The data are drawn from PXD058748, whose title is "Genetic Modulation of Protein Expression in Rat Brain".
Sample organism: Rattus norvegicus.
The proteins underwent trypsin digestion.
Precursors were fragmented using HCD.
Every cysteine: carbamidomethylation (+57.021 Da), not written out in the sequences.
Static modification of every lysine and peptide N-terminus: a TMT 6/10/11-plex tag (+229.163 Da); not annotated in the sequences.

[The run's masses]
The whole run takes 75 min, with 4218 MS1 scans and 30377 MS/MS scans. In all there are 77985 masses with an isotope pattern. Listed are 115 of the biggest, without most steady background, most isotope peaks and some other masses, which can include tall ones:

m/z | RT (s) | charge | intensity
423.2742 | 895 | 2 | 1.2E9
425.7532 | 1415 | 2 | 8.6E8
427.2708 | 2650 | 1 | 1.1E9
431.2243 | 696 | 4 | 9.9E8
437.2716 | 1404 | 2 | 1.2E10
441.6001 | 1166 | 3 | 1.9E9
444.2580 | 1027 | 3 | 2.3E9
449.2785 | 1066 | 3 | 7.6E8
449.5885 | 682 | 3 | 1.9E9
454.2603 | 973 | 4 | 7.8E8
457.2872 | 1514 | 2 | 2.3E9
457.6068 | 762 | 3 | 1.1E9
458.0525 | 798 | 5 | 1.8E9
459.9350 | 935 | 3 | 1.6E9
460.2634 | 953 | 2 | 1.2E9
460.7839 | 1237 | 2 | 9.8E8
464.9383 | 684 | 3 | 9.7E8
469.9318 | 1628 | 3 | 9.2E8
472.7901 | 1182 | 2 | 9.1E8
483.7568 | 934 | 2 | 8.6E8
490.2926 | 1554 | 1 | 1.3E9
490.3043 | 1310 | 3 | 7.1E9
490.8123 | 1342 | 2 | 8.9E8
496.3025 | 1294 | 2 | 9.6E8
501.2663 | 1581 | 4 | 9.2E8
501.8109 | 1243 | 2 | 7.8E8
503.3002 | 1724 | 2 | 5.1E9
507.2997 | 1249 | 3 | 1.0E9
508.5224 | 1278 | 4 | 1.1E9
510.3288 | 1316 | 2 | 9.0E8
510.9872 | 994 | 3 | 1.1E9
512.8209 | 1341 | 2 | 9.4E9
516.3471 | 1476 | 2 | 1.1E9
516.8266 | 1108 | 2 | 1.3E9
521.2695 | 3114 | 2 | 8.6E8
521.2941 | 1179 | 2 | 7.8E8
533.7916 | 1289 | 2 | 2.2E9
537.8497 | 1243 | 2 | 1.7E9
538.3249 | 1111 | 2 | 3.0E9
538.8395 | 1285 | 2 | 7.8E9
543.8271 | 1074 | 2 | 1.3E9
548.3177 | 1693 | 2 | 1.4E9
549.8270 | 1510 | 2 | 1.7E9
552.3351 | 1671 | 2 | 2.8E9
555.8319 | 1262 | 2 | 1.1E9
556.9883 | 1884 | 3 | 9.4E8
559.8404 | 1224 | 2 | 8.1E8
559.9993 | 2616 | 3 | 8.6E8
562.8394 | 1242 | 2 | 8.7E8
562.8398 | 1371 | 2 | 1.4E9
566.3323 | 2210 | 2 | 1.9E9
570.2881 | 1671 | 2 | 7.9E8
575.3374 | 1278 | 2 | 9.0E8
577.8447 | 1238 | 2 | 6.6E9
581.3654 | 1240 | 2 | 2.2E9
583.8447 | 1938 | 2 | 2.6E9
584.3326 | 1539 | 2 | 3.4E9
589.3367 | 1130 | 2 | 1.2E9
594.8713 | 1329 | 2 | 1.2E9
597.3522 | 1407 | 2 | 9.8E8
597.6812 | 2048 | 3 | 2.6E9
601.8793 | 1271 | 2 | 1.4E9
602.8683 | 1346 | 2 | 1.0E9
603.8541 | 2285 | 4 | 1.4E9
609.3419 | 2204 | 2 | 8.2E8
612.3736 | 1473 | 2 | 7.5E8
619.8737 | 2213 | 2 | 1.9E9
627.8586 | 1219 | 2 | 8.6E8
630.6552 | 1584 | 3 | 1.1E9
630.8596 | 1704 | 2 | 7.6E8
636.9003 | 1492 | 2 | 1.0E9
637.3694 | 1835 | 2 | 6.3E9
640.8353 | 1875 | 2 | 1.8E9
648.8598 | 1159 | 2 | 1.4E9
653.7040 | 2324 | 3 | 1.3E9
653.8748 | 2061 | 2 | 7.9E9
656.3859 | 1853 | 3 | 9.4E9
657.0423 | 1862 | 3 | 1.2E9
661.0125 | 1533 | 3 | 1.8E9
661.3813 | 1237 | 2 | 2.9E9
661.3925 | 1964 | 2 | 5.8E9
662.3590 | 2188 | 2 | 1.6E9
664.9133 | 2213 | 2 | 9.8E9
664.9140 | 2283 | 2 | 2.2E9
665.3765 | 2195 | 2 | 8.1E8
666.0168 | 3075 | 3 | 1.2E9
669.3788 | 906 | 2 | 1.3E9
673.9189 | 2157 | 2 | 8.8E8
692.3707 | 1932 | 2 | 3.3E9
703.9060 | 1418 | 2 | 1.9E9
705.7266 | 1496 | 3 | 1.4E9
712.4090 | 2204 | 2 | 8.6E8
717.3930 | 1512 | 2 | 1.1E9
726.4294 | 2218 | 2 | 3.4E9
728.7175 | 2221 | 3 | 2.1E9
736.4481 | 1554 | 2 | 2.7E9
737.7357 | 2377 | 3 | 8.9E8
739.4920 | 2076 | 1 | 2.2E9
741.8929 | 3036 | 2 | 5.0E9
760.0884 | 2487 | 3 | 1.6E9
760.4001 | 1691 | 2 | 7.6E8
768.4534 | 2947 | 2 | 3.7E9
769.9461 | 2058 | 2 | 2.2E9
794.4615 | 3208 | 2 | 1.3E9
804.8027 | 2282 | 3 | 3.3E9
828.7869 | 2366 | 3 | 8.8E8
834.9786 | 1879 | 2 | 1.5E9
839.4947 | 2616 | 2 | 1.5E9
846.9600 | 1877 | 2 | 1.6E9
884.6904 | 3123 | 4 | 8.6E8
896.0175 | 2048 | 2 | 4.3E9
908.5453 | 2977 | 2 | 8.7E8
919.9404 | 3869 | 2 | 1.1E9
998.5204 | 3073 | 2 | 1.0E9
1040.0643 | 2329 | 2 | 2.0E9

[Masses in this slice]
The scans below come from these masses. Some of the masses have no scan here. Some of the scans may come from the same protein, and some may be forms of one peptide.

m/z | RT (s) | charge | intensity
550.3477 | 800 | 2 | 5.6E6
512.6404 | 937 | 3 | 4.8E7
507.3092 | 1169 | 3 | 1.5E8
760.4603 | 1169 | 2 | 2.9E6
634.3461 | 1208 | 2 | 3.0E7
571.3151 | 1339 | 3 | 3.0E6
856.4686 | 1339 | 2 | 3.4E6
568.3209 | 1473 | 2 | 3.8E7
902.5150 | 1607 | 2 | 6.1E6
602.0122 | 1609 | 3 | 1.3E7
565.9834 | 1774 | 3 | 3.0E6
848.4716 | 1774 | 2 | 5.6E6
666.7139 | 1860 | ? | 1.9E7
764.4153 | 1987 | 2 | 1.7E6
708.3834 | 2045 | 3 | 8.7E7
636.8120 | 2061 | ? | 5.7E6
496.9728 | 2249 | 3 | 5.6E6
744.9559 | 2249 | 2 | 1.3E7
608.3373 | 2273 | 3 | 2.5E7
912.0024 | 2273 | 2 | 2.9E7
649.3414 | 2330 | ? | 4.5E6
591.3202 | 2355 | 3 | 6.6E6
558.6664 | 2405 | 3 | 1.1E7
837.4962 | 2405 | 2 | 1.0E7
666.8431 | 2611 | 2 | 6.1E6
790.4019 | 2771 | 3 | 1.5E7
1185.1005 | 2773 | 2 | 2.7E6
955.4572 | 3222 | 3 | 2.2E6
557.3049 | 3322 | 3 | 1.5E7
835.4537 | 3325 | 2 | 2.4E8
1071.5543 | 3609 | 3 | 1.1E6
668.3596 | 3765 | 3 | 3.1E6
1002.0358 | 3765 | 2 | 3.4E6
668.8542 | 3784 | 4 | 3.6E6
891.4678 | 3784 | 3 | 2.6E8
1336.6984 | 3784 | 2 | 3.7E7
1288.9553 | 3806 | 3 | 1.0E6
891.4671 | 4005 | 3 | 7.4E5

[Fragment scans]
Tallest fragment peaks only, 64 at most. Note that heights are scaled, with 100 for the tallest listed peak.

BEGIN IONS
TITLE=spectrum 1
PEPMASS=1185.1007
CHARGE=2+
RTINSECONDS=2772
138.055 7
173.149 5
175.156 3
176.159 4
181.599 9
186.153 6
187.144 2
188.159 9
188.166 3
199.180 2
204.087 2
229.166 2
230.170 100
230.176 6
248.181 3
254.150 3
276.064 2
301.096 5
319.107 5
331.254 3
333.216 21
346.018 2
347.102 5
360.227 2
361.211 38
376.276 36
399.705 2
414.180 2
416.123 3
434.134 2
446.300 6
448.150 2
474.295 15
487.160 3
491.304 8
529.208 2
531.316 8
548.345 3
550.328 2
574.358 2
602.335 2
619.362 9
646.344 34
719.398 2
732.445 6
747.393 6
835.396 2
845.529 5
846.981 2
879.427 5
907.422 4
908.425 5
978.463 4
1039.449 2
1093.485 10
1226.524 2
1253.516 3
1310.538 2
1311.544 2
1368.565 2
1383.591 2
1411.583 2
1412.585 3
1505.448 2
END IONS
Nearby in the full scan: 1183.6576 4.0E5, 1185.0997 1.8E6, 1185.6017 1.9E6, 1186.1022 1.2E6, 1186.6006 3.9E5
Leading candidate: MLGDTCADCGTILLQDK
Confidence: secure
Peaks accounted for:
y1	376.28
y2	491.30
y3	619.36
y4	732.45
y5	845.53
b1	361.21
b2	474.30
b3	531.32
b4	646.34
b5	747.39
b6	907.42
b7	978.46
b8	1093.49
b9	1253.52
b10	1310.54
b11	1411.58
y3-NH3	602.34
y8-NH3^2	550.33
a1	333.22
a2	446.30
a5	719.40
a6	879.43
a11	1383.59
int. DC	276.06
int. CGT-H2O	301.10
int. CGT	319.11
int. CAD	347.10
int. GDTC	434.13
int. DTCA	448.15
cleaved tag	230.17
b10 iso1	1311.54

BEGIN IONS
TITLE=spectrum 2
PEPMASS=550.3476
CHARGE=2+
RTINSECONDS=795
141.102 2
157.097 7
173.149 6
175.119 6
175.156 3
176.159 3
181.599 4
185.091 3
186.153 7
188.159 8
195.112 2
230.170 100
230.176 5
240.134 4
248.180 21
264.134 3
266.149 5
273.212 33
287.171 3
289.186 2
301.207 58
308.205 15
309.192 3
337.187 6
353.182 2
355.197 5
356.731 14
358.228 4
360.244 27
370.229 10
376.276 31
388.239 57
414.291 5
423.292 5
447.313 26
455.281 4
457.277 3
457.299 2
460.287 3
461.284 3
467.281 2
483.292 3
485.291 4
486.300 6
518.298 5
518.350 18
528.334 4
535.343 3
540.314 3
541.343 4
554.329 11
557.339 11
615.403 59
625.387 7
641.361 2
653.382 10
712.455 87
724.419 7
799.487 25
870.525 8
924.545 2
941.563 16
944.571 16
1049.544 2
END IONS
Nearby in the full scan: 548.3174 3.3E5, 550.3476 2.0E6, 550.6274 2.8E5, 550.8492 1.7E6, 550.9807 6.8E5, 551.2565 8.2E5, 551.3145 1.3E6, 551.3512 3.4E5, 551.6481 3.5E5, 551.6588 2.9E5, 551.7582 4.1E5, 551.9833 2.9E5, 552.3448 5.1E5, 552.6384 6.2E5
Leading candidate: ASPPAAK
Confidence: secure
Peaks accounted for:
y1	376.28
y2	447.31
y3	518.35
y4	615.40
y4^2	308.21
y5	712.46
y5^2	356.73
y6	799.49
b1	301.21
b2	388.24
b3	485.29
b5	653.38
b6	724.42
b2-H2O	370.23
b3-H2O	467.28
a1	273.21
a2	360.24
a3	457.30
a5	625.39
precursor-H2O^2	541.34
int. SP-CO	157.10
int. SP	185.09
int. PP	195.11
int. PAA	240.13
int. PPA	266.15
int. PPAA	337.19
int. SPPA	353.18
cleaved tag	230.17

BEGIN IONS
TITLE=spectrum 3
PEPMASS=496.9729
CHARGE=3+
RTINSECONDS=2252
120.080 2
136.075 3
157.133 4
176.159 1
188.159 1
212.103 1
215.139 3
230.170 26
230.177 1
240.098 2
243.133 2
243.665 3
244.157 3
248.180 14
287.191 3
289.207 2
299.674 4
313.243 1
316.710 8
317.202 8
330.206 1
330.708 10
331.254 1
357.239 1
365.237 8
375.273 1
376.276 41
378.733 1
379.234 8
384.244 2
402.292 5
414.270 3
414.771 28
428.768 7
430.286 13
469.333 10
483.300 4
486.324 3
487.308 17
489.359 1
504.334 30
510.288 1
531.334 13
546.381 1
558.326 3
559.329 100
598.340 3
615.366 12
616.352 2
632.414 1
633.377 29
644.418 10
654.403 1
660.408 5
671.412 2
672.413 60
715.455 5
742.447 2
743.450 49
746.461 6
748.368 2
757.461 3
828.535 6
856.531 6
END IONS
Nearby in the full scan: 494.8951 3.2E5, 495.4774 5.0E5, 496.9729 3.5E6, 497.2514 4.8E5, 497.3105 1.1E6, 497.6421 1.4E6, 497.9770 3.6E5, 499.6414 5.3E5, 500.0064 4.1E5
Leading candidate: SLEIAIEQK
Confidence: secure
Peaks accounted for:
y1	376.28
y2	504.33
y3	633.38
y4	746.46
b1	317.20
b2	430.29
b3	559.33
b4	672.41
b5	743.45
b6	856.53
y2-H2O	486.32
y2-NH3	487.31
y2-NH3^2	244.16
y3-H2O	615.37
y3-NH3	616.35
b4-H2O	654.40
a1	289.21
a2	402.29
a3	531.33
a4	644.42
a5	715.46
a6	828.54
int. LE-CO	215.14
int. LE	243.13
cleaved tag	230.17

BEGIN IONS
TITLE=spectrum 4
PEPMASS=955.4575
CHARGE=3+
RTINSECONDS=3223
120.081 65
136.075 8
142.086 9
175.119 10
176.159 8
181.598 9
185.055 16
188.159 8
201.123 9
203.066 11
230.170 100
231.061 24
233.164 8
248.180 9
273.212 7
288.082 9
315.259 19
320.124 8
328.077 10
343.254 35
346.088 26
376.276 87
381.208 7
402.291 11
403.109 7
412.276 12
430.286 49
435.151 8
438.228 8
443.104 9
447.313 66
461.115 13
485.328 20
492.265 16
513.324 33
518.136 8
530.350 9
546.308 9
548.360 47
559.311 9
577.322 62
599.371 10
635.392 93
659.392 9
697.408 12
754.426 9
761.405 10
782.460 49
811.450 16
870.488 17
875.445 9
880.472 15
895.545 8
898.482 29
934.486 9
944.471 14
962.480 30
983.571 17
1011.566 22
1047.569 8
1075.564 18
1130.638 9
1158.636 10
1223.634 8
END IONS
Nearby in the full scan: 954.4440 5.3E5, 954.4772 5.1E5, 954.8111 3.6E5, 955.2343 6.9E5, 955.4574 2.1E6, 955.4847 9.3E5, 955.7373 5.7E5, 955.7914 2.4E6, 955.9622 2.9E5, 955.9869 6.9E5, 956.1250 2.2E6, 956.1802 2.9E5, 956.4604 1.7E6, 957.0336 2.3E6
Leading candidate: LSM[Oxidation]PSGGSLFGDDDDDDLFSTAK
Confidence: secure
Peaks accounted for:
y1	376.28
y2	447.31
y3	548.36
y4	635.39
y5	782.46
y6	895.55
b1	343.25
b2	430.29
b3	577.32
b5	761.41
b7	875.45
b8	962.48
b9	1075.56
y3-H2O	530.35
b2-H2O	412.28
b3-CH4SO	513.32
b3-H2O	559.31
b5-CH4SO	697.41
b6-CH4SO	754.43
b7-CH4SO	811.45
b8-CH4SO	898.48
b8-H2O	944.47
b9-CH4SO	1011.57
b10-CH4SO	1158.64
a1	315.26
a2	402.29
a8	934.49
a9	1047.57
int. SL	201.12
int. DD-CO	203.07
int. DD	231.06
int. GDD	288.08
int. FGD	320.12
int. DDD	346.09
int. GDDD	403.11
int. FGDD	435.15
int. DDDD	461.12
F immonium	120.08
cleaved tag	230.17

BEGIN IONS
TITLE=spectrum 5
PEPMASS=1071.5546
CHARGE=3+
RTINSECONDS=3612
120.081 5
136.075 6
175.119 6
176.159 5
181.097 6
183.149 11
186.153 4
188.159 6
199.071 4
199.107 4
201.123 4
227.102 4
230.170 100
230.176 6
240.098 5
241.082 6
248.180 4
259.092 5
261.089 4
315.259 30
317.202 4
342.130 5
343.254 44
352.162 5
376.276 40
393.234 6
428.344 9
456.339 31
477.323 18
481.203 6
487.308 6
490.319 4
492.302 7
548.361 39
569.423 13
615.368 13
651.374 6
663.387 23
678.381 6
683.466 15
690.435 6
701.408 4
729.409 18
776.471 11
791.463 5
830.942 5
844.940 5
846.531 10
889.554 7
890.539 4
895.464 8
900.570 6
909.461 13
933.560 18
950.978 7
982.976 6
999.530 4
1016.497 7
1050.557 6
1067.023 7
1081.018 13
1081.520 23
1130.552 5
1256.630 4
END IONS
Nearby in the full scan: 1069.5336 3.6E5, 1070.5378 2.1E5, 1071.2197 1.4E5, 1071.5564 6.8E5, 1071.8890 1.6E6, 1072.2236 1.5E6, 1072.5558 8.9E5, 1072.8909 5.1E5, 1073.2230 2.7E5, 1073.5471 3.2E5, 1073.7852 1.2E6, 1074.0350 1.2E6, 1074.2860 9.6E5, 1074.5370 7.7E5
Leading candidate: LILNYSPRDEEEEM[Oxidation]MEVLLDATK
Confidence: probable
Could also be: LILNYSPRDEEEEMM[Oxidation]EVLLDATK [outside chance]
The doubt is over which residue is modified.
Peaks accounted for under the best match:
y1	376.28
y2	477.32
y3	548.36
y4	663.39
y5	776.47
y6	889.55
b1	343.25
b2	456.34
b3	569.42
b4	683.47
b5	846.53
b6	933.56
b9^2	651.37
b12^2	844.94
b13^2	909.46
b14^2	982.98
a1	315.26
a2	428.34
int. EE-H2O	241.08
int. EE	259.09
int. ME	261.09
Y immonium	136.08
cleaved tag	230.17

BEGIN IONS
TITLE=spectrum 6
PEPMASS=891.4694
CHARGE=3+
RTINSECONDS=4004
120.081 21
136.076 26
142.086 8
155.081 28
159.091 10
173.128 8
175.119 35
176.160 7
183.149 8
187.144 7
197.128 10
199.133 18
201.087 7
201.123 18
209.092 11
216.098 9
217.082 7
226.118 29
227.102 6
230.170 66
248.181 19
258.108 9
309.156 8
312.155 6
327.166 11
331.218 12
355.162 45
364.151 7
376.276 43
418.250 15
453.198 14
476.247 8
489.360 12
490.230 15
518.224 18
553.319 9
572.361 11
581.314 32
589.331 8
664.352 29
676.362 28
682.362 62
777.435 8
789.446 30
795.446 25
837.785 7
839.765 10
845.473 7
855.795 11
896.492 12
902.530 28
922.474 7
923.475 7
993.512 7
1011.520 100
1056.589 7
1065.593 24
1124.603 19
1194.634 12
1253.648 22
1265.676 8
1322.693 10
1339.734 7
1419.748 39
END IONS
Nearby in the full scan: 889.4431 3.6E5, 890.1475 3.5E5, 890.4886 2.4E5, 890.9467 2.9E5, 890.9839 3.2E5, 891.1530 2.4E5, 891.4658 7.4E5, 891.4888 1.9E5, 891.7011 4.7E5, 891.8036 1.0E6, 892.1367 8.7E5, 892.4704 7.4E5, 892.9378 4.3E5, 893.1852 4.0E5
Leading candidate: TSYTLTDLEPGAEYIISITAER
Confidence: secure
Peaks accounted for:
y1	175.12
y4	476.25
y5	589.33
y6	676.36
y7	789.45
y8	902.53
y9	1065.59
y10	1194.63
y11	1265.68
y12	1322.69
y13	1419.75
b1	331.22
b2	418.25
b3	581.31
b4	682.36
b5	795.45
b6	896.49
b7	1011.52
b8	1124.60
b9	1253.65
b4-H2O	664.35
b5-H2O	777.44
b7-H2O	993.51
a3	553.32
int. PG	155.08
int. IS-CO	173.13
int. AE	201.09
int. IS	201.12
int. EP-H2O	209.09
int. TD	217.08
int. PGA	226.12
int. EP	227.10
int. GAE	258.11
int. EPGA	355.16
int. AEY	364.15
int. PGAEY	518.22
Y immonium	136.08
cleaved tag	230.17

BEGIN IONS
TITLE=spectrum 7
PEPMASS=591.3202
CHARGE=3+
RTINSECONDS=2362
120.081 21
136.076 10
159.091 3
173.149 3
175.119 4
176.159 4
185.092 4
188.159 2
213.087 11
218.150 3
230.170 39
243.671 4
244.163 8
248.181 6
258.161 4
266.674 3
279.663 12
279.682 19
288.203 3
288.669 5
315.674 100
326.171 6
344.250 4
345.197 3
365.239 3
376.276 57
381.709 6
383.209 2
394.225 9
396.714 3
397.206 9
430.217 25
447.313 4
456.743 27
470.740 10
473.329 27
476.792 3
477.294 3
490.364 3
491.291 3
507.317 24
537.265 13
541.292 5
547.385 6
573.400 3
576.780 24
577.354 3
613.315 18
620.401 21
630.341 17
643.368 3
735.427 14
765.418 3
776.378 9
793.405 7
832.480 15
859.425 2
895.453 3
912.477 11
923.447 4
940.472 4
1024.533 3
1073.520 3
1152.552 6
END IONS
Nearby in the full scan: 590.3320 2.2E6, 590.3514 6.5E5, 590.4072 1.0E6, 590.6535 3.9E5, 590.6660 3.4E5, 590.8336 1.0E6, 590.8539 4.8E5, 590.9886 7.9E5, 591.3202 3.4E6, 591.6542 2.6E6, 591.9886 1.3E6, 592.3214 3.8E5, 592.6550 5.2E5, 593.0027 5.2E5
Leading candidate: REDYFPDLMK
Confidence: secure
Peaks accounted for:
y1	376.28
y2	507.32
y3	620.40
y4	735.43
y5	832.48
b2^2	258.16
b3	630.34
b3^2	315.67
b4	793.41
b4^2	397.21
b5	940.47
b5^2	470.74
b7	1152.55
b7^2	576.78
b3-NH3	613.32
b4-NH3	776.38
b5-NH3	923.45
a5	912.48
int. PD-CO	185.09
int. PD	213.09
int. PDL	326.17
F immonium	120.08
Y immonium	136.08
cleaved tag	230.17

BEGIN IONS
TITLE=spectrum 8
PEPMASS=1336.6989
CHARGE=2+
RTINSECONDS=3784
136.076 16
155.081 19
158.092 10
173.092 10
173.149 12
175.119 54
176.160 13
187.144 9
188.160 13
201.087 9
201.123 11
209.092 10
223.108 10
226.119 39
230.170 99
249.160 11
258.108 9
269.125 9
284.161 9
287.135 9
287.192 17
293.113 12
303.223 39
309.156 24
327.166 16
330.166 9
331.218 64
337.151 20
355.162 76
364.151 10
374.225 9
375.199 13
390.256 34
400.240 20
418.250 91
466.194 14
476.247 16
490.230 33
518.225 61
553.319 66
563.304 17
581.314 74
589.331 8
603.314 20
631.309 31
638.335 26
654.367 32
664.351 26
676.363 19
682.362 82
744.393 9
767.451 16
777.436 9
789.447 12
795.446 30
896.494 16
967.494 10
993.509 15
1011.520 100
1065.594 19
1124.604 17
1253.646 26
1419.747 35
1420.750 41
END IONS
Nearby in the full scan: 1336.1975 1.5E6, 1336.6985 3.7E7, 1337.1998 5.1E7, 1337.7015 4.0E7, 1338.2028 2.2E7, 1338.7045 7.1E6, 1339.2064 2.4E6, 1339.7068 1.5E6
The same neutral mass as scan 6, in a different charge state, but 4 min earlier. The peaks in common include that scan's b9, y1, y4, y5, y6, y7, y9 and y13.
Leading candidate: TSYTLTDLEPGAEYIISITAER
Confidence: secure
Peaks accounted for:
y1	175.12
y3	375.20
y4	476.25
y5	589.33
y6	676.36
y7	789.45
y9	1065.59
y13	1419.75
b1	331.22
b2	418.25
b3	581.31
b4	682.36
b5	795.45
b6	896.49
b7	1011.52
b8	1124.60
b9	1253.65
y1-NH3	158.09
y2-NH3	287.14
b2-H2O	400.24
b3-H2O	563.30
b4-H2O	664.35
b5-H2O	777.44
b7-H2O	993.51
a1	303.22
a2	390.26
a3	553.32
a4	654.37
a5	767.45
int. PG	155.08
int. TA	173.09
int. AE	201.09
int. IS	201.12
int. PGA	226.12
int. GAE	258.11
int. EY	293.11
int. LTD	330.17
int. EPGA	355.16
int. AEY	364.15
int. PGAEY	518.23
int. PGAEYI	631.31
Y immonium	136.08
cleaved tag	230.17
y13 iso1	1420.75

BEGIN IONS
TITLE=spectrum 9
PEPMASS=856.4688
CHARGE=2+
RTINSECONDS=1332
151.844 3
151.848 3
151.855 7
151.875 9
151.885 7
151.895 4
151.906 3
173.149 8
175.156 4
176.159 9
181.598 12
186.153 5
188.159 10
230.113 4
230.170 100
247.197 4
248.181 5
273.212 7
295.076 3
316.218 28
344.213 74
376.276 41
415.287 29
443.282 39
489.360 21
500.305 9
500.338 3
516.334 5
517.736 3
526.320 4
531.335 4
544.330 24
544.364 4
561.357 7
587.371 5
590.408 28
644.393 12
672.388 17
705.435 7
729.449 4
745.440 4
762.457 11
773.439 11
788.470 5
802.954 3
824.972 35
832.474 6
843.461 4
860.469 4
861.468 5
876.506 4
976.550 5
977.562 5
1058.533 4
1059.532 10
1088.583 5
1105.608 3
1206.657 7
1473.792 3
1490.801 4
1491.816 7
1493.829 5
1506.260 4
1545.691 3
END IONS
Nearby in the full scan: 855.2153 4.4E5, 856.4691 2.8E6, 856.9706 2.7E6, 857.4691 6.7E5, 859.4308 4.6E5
Leading candidate: NVTQTSM[Oxidation]DTLK
Confidence: secure
Peaks accounted for:
y1	376.28
y2	489.36
y3	590.41
y4	705.44
b1	344.21
b2	443.28
b3	544.33
b4	672.39
b5	773.44
b6	860.47
y5-CH4SO	788.47
y7-CH4SO	976.55
b3-H2O	526.32
b8-CH4SO	1058.53
a1	316.22
a2	415.29
a3	516.33
a4	644.39
a5	745.44
a6	832.47
int. TQ	230.11
cleaved tag	230.17

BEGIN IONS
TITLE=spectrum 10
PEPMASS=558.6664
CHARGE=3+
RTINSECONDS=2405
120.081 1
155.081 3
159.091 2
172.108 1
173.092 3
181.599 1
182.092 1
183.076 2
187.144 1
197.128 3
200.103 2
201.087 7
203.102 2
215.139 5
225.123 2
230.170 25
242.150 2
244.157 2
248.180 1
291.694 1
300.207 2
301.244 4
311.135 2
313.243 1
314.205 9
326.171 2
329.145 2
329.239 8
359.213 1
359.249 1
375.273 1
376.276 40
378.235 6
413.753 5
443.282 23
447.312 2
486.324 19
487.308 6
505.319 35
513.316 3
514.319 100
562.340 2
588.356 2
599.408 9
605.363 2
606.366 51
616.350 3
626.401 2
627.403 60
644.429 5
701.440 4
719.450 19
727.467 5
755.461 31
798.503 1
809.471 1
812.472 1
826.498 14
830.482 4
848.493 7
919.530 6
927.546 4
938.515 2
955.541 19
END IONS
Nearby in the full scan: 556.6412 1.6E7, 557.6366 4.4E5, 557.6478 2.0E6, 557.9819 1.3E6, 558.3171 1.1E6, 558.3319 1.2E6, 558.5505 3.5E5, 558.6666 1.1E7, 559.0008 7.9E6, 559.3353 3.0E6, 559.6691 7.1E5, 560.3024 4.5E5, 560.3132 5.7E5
Leading candidate: VNALQAELTEK
Confidence: secure
Peaks accounted for:
y1	376.28
y2	505.32
y3	606.37
y4	719.45
y5	848.49
y6	919.53
b1	329.24
b2	443.28
b3	514.32
b4	627.40
b5	755.46
b6	826.50
b7	955.54
y1-NH3	359.25
y2-H2O	487.31
y2-H2O^2	244.16
y3-H2O	588.36
y4-H2O	701.44
y5-H2O	830.48
b6-NH3	809.47
b7-NH3	938.52
a1	301.24
a3	486.32
a4	599.41
a5	727.47
a6	798.50
a7	927.55
int. QA-CO	172.11
int. AE-CO	173.09
int. AE-H2O	183.08
int. LT-CO	187.14
int. LT-H2O	197.13
int. QA	200.10
int. AE	201.09
int. LT	215.14
int. LQ	242.15
int. QAE-H2O	311.14
int. QAE	329.15
cleaved tag	230.17

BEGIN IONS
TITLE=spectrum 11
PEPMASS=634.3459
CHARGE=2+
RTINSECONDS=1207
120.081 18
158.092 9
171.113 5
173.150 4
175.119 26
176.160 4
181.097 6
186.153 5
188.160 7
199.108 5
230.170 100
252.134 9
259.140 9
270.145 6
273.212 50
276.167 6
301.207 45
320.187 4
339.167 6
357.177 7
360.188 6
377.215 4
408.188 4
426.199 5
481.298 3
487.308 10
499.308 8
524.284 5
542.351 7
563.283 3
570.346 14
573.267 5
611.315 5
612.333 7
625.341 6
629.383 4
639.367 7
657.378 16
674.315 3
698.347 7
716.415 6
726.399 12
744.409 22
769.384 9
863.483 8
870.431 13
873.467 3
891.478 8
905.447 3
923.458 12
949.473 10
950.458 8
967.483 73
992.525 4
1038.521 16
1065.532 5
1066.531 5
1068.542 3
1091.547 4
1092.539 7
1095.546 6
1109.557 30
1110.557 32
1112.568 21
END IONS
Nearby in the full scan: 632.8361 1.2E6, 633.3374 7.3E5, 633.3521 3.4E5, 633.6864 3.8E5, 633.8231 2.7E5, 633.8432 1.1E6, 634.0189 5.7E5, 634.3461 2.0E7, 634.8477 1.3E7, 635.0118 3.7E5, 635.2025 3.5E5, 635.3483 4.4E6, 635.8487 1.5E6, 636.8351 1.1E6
Leading candidate: APTASSFTTR
Confidence: secure
Peaks accounted for:
y1	175.12
y2	276.17
y3	377.22
y4	524.28
y5	611.32
y6	698.35
y7	769.38
y8	870.43
y9	967.48
b1	301.21
b3	499.31
b4	570.35
b5	657.38
b6	744.41
b7	891.48
b8	992.53
y1-NH3	158.09
y2-NH3	259.14
y3-NH3	360.19
y9-H2O	949.47
y9-NH3	950.46
b3-H2O	481.30
b5-H2O	639.37
b6-H2O	726.40
b7-H2O	873.47
a1	273.21
a4	542.35
a5	629.38
a6	716.42
a7	863.48
precursor-H2O^2	625.34
int. PT-CO	171.11
int. PT-H2O	181.10
int. PT	199.11
int. PTA-H2O	252.13
int. PTA	270.15
int. PTAS	357.18
F immonium	120.08
cleaved tag	230.17

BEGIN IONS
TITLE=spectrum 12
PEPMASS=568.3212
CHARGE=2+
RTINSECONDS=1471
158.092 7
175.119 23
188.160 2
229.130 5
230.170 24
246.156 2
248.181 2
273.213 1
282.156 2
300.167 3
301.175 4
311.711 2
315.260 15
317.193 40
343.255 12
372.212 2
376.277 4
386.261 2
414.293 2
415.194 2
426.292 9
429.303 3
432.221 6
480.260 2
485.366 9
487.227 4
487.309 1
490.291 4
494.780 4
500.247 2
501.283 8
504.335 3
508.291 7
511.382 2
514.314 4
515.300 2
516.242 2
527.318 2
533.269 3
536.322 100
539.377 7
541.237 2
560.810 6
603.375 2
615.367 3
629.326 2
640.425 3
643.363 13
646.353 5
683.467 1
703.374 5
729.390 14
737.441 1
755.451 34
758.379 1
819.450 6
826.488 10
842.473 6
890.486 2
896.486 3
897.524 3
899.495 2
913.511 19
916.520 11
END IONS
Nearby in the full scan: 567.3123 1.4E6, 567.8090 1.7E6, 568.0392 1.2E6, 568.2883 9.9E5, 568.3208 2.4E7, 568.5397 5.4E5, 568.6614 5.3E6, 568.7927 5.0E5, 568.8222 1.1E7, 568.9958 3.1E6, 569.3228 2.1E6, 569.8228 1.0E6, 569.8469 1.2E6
Leading candidate: LM[Oxidation]ITDAAR
Confidence: secure
Peaks accounted for:
y1	175.12
y2	246.16
y3	317.19
y4	432.22
y5	533.27
y6	646.35
b1	343.26
b2	490.29
b3	603.38
b5	819.45
b6	890.49
y1-NH3	158.09
y2-NH3	229.13
y3-NH3	300.17
y4-NH3	415.19
y5-NH3	516.24
y6-NH3	629.33
y7-CH4SO	729.39
b2-CH4SO	426.29
b3-CH4SO	539.38
b4-CH4SO	640.43
b5-CH4SO	755.45
b6-CH4SO	826.49
b7-CH4SO	897.52
a1	315.26
precursor-CH4SO^2	536.32
cleaved tag	230.17

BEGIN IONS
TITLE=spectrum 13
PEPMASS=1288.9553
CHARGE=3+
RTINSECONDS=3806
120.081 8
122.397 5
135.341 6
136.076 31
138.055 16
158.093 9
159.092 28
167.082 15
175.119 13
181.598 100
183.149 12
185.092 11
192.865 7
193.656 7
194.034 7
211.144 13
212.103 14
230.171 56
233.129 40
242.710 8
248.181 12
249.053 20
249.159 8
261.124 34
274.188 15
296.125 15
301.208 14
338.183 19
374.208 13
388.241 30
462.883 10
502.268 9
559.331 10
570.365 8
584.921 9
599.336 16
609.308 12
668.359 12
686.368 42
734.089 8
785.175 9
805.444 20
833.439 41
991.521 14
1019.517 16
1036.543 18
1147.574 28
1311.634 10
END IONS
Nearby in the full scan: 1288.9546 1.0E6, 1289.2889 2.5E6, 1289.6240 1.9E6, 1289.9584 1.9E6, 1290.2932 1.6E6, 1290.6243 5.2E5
Leading candidate: ASPNSFWQPYIQTLPSEYDTPLYFEEEEVR
Confidence: probable
Peaks accounted for:
y1	175.12
y2	274.19
b1	301.21
b2	388.24
b4	599.34
b5	686.37
b6	833.44
b7	1019.52
b8	1147.57
y1-NH3	158.09
b5-H2O	668.36
a6	805.44
a7	991.52
int. PYI	374.21
int. QPYI	502.27
F immonium	120.08
Y immonium	136.08
W immonium	159.09
cleaved tag	230.17

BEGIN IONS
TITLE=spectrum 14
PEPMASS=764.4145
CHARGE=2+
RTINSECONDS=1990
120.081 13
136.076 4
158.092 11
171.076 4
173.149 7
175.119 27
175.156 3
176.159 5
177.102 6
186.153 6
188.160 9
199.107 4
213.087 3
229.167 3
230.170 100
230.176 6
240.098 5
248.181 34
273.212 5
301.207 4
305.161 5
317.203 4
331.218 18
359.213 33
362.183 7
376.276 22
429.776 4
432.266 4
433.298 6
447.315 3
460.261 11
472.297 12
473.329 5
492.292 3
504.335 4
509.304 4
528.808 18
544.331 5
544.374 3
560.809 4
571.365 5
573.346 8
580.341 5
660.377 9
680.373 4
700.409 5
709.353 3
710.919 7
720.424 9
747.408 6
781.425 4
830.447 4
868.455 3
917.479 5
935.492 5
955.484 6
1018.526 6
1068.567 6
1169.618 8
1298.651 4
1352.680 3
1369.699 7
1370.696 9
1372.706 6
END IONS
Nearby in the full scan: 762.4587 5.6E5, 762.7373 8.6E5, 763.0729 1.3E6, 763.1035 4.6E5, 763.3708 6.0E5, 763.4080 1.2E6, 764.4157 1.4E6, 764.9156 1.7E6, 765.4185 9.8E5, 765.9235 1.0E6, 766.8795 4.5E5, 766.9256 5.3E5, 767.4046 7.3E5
Leading candidate: ETLSSTSTLGFR
Confidence: secure
Peaks accounted for:
y1	175.12
y4	492.29
y6	680.37
y7	781.43
y8	868.46
y9	955.48
y10	1068.57
y11	1169.62
b1	359.21
b2	460.26
b3	573.35
b4	660.38
b5	747.41
b7	935.49
y1-NH3	158.09
y2-NH3	305.16
y3-NH3	362.18
b6-H2O	830.45
b7-H2O	917.48
b8-H2O	1018.53
a1	331.22
a2	432.27
F immonium	120.08
cleaved tag	230.17

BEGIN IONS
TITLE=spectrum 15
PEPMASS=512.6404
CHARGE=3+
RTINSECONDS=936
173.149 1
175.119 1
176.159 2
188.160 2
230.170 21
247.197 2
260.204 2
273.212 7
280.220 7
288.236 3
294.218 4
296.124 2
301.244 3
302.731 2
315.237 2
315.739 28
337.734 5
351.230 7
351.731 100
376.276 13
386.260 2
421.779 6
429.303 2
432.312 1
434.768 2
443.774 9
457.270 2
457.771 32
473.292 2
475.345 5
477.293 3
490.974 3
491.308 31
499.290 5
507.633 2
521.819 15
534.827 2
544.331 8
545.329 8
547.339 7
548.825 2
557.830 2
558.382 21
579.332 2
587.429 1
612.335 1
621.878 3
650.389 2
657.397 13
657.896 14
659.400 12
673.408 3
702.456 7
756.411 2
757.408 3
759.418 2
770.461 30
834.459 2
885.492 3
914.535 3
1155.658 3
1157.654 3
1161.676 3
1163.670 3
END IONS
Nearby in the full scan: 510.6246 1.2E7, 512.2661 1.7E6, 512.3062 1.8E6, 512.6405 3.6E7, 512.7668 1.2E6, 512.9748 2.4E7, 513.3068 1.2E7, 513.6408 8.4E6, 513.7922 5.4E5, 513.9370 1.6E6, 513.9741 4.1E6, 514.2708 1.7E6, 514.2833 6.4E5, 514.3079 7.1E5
Leading candidate: KDPDM[Oxidation]VK
Confidence: secure
Peaks accounted for:
y1	376.28
y2	475.35
y5	834.46
b1	587.43
b1^2	294.22
b2	702.46
b2^2	351.73
b4	914.54
b4^2	457.77
y3-CH4SO	558.38
y4-CH4SO	673.41
y5-CH4SO	770.46
y6-CH4SO	885.49
precursor-CH4SO^3	491.31
cleaved tag	230.17

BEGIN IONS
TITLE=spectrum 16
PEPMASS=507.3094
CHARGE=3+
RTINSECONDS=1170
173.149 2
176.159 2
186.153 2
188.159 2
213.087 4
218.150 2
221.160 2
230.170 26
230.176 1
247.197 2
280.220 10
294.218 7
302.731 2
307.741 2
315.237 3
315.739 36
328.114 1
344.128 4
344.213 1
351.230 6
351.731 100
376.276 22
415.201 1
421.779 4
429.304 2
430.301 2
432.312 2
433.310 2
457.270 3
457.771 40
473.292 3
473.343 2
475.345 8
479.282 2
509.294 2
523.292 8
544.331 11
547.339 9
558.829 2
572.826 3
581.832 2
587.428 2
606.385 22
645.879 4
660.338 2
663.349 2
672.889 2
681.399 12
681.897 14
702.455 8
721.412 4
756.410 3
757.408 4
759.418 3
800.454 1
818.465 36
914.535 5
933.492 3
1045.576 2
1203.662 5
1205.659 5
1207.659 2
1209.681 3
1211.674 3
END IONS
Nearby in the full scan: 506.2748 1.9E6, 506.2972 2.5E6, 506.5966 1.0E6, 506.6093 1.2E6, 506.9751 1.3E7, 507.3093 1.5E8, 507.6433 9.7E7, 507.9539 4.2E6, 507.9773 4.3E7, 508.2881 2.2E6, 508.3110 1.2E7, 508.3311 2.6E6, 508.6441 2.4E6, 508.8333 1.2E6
Against scan 15, this peptide measures about 15.99 Da lighter. Shared peaks include scan 15's b1, b1^2, b2, b2^2, b4, b4^2, y1 and y2. Shifted by that mass: that scan's y5 to 818.47.
Leading candidate: KDPDMVK
Confidence: secure
Peaks accounted for:
y1	376.28
y2	475.35
y3	606.39
y4	721.41
y5	818.47
y6	933.49
b1	587.43
b1^2	294.22
b2	702.46
b2^2	351.73
b4	914.54
b4^2	457.77
b5	1045.58
b5^2	523.29
b6^2	572.83
y5-H2O	800.45
int. DP	213.09
int. DPD	328.11
int. PDM	344.13
cleaved tag	230.17

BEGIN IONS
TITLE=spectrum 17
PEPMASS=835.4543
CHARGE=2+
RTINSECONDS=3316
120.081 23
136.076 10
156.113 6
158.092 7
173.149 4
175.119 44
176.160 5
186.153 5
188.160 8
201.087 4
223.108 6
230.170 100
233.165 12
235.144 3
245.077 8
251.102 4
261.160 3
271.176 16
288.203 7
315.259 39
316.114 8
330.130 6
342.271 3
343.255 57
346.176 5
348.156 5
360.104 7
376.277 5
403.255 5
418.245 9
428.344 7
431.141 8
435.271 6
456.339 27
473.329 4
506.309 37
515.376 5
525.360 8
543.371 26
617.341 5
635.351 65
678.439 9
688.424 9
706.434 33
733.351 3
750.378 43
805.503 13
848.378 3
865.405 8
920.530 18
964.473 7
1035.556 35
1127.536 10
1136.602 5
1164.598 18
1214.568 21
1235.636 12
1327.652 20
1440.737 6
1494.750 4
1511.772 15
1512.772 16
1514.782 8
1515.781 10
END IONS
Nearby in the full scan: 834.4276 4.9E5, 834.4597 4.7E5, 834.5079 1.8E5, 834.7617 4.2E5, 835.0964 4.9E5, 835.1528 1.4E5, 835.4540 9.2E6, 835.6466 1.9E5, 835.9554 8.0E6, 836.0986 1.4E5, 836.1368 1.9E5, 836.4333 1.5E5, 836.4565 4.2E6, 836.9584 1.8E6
Leading candidate: LLSYVDDEAFIR
Confidence: secure
Peaks accounted for:
y1	175.12
y2	288.20
y3	435.27
y4	506.31
y5	635.35
y6	750.38
y7	865.41
y8	964.47
y9	1127.54
y10	1214.57
y11	1327.65
b1	343.26
b2	456.34
b3	543.37
b4	706.43
b5	805.50
b6	920.53
b7	1035.56
b8	1164.60
b9	1235.64
y1-NH3	158.09
y2-NH3	271.18
y3-NH3	418.25
y5-H2O	617.34
y6-NH3	733.35
y7-NH3	848.38
b3-H2O	525.36
b4-H2O	688.42
a1	315.26
a2	428.34
a3	515.38
a4	678.44
a8	1136.60
int. EA	201.09
int. SY-CO	223.11
int. FI-CO	233.17
int. DE	245.08
int. SY	251.10
int. FI	261.16
int. DEA	316.11
int. VDD	330.13
int. EAF	348.16
int. DDE	360.10
int. DDEA	431.14
F immonium	120.08
Y immonium	136.08
cleaved tag	230.17

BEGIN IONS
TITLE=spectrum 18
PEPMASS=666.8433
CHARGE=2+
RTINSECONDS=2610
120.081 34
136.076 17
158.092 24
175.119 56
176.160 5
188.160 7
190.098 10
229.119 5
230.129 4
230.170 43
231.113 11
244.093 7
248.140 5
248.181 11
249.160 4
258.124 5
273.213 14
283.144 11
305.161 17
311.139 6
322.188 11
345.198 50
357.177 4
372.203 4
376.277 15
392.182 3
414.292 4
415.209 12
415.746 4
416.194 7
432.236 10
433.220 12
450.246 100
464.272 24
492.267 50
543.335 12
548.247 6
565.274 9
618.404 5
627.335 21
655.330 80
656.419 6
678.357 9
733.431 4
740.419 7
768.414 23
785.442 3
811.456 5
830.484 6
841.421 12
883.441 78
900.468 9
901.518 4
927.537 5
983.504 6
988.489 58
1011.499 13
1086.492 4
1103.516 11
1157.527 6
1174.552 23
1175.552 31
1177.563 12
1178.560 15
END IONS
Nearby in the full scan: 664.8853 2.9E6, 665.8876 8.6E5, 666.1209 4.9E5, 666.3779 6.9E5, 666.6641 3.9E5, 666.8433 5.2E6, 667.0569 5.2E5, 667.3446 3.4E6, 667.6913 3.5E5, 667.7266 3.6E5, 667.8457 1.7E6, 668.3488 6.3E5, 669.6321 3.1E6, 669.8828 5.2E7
Leading candidate: DFYLDQFR
Confidence: secure
Peaks accounted for:
y1	175.12
y2	322.19
y3	450.25
y4	565.27
y5	678.36
y6	841.42
y7	988.49
b1	345.20
b2	492.27
b3	655.33
b4	768.41
b5	883.44
b6	1011.50
y1-NH3	158.09
y2-NH3	305.16
y3-H2O	432.24
y3-NH3	433.22
y4-NH3	548.25
a2	464.27
a3	627.34
a4	740.42
a6	983.50
int. LD	229.12
int. DQ	244.09
int. FY-CO	283.14
int. FY	311.14
int. LDQ	357.18
int. YLD	392.18
F immonium	120.08
Y immonium	136.08
cleaved tag	230.17

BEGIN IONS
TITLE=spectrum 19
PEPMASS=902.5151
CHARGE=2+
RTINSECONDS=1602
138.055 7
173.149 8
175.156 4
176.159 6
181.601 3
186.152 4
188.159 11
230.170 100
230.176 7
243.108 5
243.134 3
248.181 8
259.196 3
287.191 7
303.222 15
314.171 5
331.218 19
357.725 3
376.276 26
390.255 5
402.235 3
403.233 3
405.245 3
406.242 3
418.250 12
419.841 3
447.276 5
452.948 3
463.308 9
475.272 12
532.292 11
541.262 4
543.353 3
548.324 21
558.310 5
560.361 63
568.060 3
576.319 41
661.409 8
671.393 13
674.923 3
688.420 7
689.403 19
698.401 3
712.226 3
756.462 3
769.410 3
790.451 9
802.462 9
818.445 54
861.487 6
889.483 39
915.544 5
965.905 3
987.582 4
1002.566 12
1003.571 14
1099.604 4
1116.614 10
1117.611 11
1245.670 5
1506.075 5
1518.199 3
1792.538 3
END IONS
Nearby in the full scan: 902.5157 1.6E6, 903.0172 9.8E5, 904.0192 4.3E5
Leading candidate: TSGTLEAINQPSK
Confidence: secure
Peaks accounted for:
y1	376.28
y2	463.31
y3	560.36
y4	688.42
y5	802.46
y6	915.54
b1	331.22
b2	418.25
b3	475.27
b4	576.32
b5	689.40
b6	818.45
b7	889.48
b8	1002.57
b9	1116.61
b5-H2O	671.39
a1	303.22
a2	390.26
a3	447.28
a4	548.32
a5	661.41
a6	790.45
a7	861.49
int. NQ	243.11
int. LE	243.13
int. LEA	314.17
cleaved tag	230.17
b8 iso1	1003.57
b9 iso1	1117.61

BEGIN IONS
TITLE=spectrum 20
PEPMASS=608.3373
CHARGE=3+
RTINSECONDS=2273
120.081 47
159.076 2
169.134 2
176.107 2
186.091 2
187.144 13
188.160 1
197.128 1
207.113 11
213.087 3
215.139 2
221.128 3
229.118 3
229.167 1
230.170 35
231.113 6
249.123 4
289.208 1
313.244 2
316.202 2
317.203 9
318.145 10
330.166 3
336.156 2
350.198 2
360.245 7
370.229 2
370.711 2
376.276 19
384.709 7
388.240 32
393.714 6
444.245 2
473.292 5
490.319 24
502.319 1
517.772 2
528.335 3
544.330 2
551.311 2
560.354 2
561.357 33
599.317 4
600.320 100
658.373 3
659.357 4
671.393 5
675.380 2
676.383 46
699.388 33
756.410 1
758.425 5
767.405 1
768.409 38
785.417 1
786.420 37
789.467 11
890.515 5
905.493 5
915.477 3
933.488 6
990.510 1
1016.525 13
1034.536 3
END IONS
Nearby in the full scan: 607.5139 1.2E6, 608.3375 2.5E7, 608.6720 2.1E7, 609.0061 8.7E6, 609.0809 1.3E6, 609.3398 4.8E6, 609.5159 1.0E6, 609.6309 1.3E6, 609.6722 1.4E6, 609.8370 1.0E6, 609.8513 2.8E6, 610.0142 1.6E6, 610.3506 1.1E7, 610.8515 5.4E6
Leading candidate: SAPDVSFTIDANK
Confidence: secure
Peaks accounted for:
y1	376.28
y2	490.32
y3	561.36
y4	676.38
y5	789.47
y6	890.52
b1	317.20
b2	388.24
b4	600.32
b5	699.39
b6	786.42
b7	933.49
b8	1034.54
y2-NH3	473.29
y3-NH3	544.33
y4-H2O	658.37
y4-NH3	659.36
b2-H2O	370.23
b6-H2O	768.41
b7-H2O	915.48
b8-H2O	1016.53
a1	289.21
a2	360.25
a5	671.39
a6	758.43
a7	905.49
int. TI-CO	187.14
int. TI-H2O	197.13
int. PD	213.09
int. TI	215.14
int. FT-CO	221.13
int. ID	229.12
int. FT-H2O	231.11
int. FT	249.12
int. SFT-H2O	318.15
int. TID	330.17
int. SFT	336.16
F immonium	120.08
cleaved tag	230.17

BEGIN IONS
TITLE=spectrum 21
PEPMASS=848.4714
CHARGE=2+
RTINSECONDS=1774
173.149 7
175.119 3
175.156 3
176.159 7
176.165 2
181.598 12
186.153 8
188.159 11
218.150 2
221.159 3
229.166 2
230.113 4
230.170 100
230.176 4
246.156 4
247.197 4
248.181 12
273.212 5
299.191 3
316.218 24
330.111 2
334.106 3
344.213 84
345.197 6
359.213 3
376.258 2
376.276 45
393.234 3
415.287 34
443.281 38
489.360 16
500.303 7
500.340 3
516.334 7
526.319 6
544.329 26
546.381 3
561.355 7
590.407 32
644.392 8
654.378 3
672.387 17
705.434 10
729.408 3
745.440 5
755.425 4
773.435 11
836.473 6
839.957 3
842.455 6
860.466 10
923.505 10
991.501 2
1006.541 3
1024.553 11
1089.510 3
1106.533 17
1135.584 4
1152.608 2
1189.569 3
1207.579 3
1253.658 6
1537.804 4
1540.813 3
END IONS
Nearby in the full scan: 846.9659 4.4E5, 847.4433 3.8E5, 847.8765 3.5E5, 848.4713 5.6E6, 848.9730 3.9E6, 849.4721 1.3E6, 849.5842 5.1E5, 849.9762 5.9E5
Compared with scan 9, this peptide measures about 15.99 Da lighter. Recurring here: that scan's b3, b4, b5, b6, y1, y2, y3 and y4.
Leading candidate: NVTQTSMDTLK
Confidence: secure
Peaks accounted for:
y1	376.28
y2	489.36
y3	590.41
y4	705.43
y5	836.47
y6	923.51
y7	1024.55
y8	1152.61
y9	1253.66
b1	344.21
b2	443.28
b3	544.33
b4	672.39
b5	773.44
b6	860.47
b7	991.50
b8	1106.53
b9	1207.58
y7-H2O	1006.54
y8-NH3	1135.58
b3-H2O	526.32
b4-H2O	654.38
b5-H2O	755.43
b6-H2O	842.46
b8-NH3	1089.51
b9-H2O	1189.57
a1	316.22
a2	415.29
a3	516.33
a4	644.39
a5	745.44
precursor-NH3^2	839.96
int. TQ	230.11
int. SMD	334.11
cleaved tag	230.17

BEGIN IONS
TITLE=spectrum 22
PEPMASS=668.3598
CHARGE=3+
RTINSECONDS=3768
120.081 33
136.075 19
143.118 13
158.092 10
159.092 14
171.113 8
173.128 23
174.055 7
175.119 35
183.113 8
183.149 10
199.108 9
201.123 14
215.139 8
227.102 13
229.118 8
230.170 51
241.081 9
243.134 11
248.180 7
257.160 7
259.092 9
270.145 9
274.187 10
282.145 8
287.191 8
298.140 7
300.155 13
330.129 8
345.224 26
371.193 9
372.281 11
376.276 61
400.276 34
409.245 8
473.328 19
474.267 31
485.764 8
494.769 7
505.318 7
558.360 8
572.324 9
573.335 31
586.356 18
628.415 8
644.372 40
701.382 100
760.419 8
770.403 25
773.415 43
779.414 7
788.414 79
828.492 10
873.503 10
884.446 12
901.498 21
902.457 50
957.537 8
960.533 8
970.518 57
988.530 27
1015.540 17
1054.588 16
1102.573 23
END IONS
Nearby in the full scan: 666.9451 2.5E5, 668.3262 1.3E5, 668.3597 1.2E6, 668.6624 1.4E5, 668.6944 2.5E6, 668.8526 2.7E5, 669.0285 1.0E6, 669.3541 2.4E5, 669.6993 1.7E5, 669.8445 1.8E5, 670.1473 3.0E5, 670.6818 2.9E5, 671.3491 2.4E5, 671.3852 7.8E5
Leading candidate: GLWDSLSIEEAVEAVR
Confidence: secure
Peaks accounted for:
y1	175.12
y2	274.19
y3	345.22
y4	474.27
y5	573.34
y6	644.37
y7	773.42
y8	902.46
y9	1015.54
y10	1102.57
b1	287.19
b2	400.28
b3	586.36
b4	701.38
b5	788.41
b6	901.50
b7	988.53
y1-NH3	158.09
y2-NH3	257.16
y8-H2O	884.45
b5-H2O	770.40
b7-H2O	970.52
a2	372.28
a3	558.36
a5	760.42
a6	873.50
a7	960.53
int. AV-CO	143.12
int. AV	171.11
int. SL-CO	173.13
int. SL-H2O	183.11
int. SL	201.12
int. IE-CO	215.14
int. VE	229.12
int. EE-H2O	241.08
int. IE	243.13
int. EE	259.09
int. EAV-H2O	282.15
int. EAV	300.16
int. EEA	330.13
int. AVEA	371.19
W immonium	159.09
cleaved tag	230.17

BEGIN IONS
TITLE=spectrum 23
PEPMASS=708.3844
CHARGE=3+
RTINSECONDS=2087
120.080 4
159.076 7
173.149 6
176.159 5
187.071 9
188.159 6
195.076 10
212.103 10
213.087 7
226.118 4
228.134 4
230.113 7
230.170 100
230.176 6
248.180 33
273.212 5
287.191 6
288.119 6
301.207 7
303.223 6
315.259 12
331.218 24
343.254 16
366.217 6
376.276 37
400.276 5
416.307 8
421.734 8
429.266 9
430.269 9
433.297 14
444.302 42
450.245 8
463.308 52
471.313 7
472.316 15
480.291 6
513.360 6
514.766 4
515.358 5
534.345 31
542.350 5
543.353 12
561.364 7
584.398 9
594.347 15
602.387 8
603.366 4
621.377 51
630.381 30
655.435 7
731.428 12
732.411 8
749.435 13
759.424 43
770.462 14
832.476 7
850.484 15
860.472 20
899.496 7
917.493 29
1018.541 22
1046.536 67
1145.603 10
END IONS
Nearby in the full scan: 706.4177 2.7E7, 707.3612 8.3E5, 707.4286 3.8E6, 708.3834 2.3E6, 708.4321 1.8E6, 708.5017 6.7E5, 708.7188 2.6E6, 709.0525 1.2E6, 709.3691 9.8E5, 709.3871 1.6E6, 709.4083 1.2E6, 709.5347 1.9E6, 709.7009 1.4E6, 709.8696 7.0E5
Leading candidate: TLWETGEVQTQSASK
Confidence: secure
Peaks accounted for:
y1	376.28
y2	463.31
y3	534.35
y4	621.38
y5	749.44
y6	850.48
b1	331.22
b2	444.30
b3	630.38
b4	759.42
b5	860.47
b6	917.49
b7	1046.54
b8	1145.60
y4-H2O	603.37
y5-H2O	731.43
y5-NH3	732.41
y5-H2O^2	366.22
y6-H2O	832.48
a1	303.22
a2	416.31
a3	602.39
a7	1018.54
int. TG	159.08
int. GE	187.07
int. QT-H2O	212.10
int. VQ	228.13
int. QT	230.11
int. ETG	288.12
cleaved tag	230.17

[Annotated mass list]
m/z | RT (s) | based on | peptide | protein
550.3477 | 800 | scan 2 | ASPPAAK | Rab3gap2
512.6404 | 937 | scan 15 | KDPDM[Oxidation]VK | Aars1
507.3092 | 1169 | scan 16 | KDPDMVK | Aars1
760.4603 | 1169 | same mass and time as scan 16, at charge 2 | KDPDMVK | Aars1
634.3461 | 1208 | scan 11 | APTASSFTTR | Asap2
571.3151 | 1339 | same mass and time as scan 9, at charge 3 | NVTQTSM[Oxidation]DTLK | Rab3gap2
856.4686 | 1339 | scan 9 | NVTQTSM[Oxidation]DTLK | Rab3gap2
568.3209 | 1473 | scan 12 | LM[Oxidation]ITDAAR | Map1b
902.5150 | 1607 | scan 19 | TSGTLEAINQPSK | Asap2
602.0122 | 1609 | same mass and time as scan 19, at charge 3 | TSGTLEAINQPSK | Asap2
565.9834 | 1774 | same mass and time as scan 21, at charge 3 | NVTQTSMDTLK | Rab3gap2
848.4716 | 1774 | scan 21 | NVTQTSMDTLK | Rab3gap2
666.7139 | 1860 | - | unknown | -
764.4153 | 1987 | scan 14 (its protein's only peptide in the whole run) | ETLSSTSTLGFR | Itpkc (rests on one peptide)
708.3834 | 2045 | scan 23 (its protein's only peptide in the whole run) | TLWETGEVQTQSASK | Lsp1 (rests on one peptide)
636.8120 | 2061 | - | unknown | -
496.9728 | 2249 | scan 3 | SLEIAIEQK | Erc2
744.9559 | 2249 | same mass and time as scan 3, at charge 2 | SLEIAIEQK | Erc2
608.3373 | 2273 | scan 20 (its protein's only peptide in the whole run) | SAPDVSFTIDANK | Dtna (rests on one peptide)
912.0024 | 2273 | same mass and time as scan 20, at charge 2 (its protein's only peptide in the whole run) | SAPDVSFTIDANK | Dtna (rests on one peptide)
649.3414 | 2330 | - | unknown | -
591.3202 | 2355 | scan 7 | REDYFPDLMK | Setd3
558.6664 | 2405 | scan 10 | VNALQAELTEK | Erc2
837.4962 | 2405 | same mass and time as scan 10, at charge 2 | VNALQAELTEK | Erc2
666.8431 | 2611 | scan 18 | DFYLDQFR | Grin2b
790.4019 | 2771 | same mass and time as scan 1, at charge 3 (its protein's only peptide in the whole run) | MLGDTCADCGTILLQDK | Znrd2 (rests on one peptide)
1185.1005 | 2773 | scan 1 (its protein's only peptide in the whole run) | MLGDTCADCGTILLQDK | Znrd2 (rests on one peptide)
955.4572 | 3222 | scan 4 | LSM[Oxidation]PSGGSLFGDDDDDDLFSTAK | Washc2
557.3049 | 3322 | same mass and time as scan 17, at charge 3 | LLSYVDDEAFIR | a variant or close relative of Pygm
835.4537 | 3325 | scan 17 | LLSYVDDEAFIR | a variant or close relative of Pygm
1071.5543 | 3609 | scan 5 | LILNYSPRDEEEEM[Oxidation]MEVLLDATK (site uncertain) | Tnr
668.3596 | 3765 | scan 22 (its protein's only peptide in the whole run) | GLWDSLSIEEAVEAVR | Phlpp1 (rests on one peptide)
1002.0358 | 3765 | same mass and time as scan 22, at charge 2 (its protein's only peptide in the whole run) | GLWDSLSIEEAVEAVR | Phlpp1 (rests on one peptide)
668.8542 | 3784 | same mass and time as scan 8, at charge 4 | TSYTLTDLEPGAEYIISITAER | Tnr
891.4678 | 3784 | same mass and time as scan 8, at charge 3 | TSYTLTDLEPGAEYIISITAER | Tnr
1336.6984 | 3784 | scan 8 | TSYTLTDLEPGAEYIISITAER | Tnr
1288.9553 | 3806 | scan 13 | ASPNSFWQPYIQTLPSEYDTPLYFEEEEVR | Setd3
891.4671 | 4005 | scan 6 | TSYTLTDLEPGAEYIISITAER | Tnr

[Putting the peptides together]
- Scans 2, 9 and 21: 2 peptides of Rab3 GTPase-activating protein non-catalytic subunit (Rab3gap2, Q5U1Z0). These scans cover residues 609-619 and 905-911 of its 1386 residues.
- Scans 3 and 10: 2 peptides of ERC protein 2 (Erc2, Q8K3M6). These scans cover residues 629-639 and 666-674 of its 957 residues.
- Scans 5, 6 and 8: 2 peptides of Tenascin-R (Tnr, Q05546). These scans cover residues 736-757 and 803-825 of its 1356 residues.
- Scans 7 and 13: 2 peptides of Actin-histidine N-methyltransferase (Setd3, G3V6U9). These scans cover residues 75-84 and 166-195 of its 596 residues.
- Scans 11 and 19: 2 peptides of ArfGAP with SH3 domain, ankyrin repeat and PH domain 2 (Asap2, A0A8I6GLF1). These scans cover residues 20-29 and 856-868 of its 1003 residues.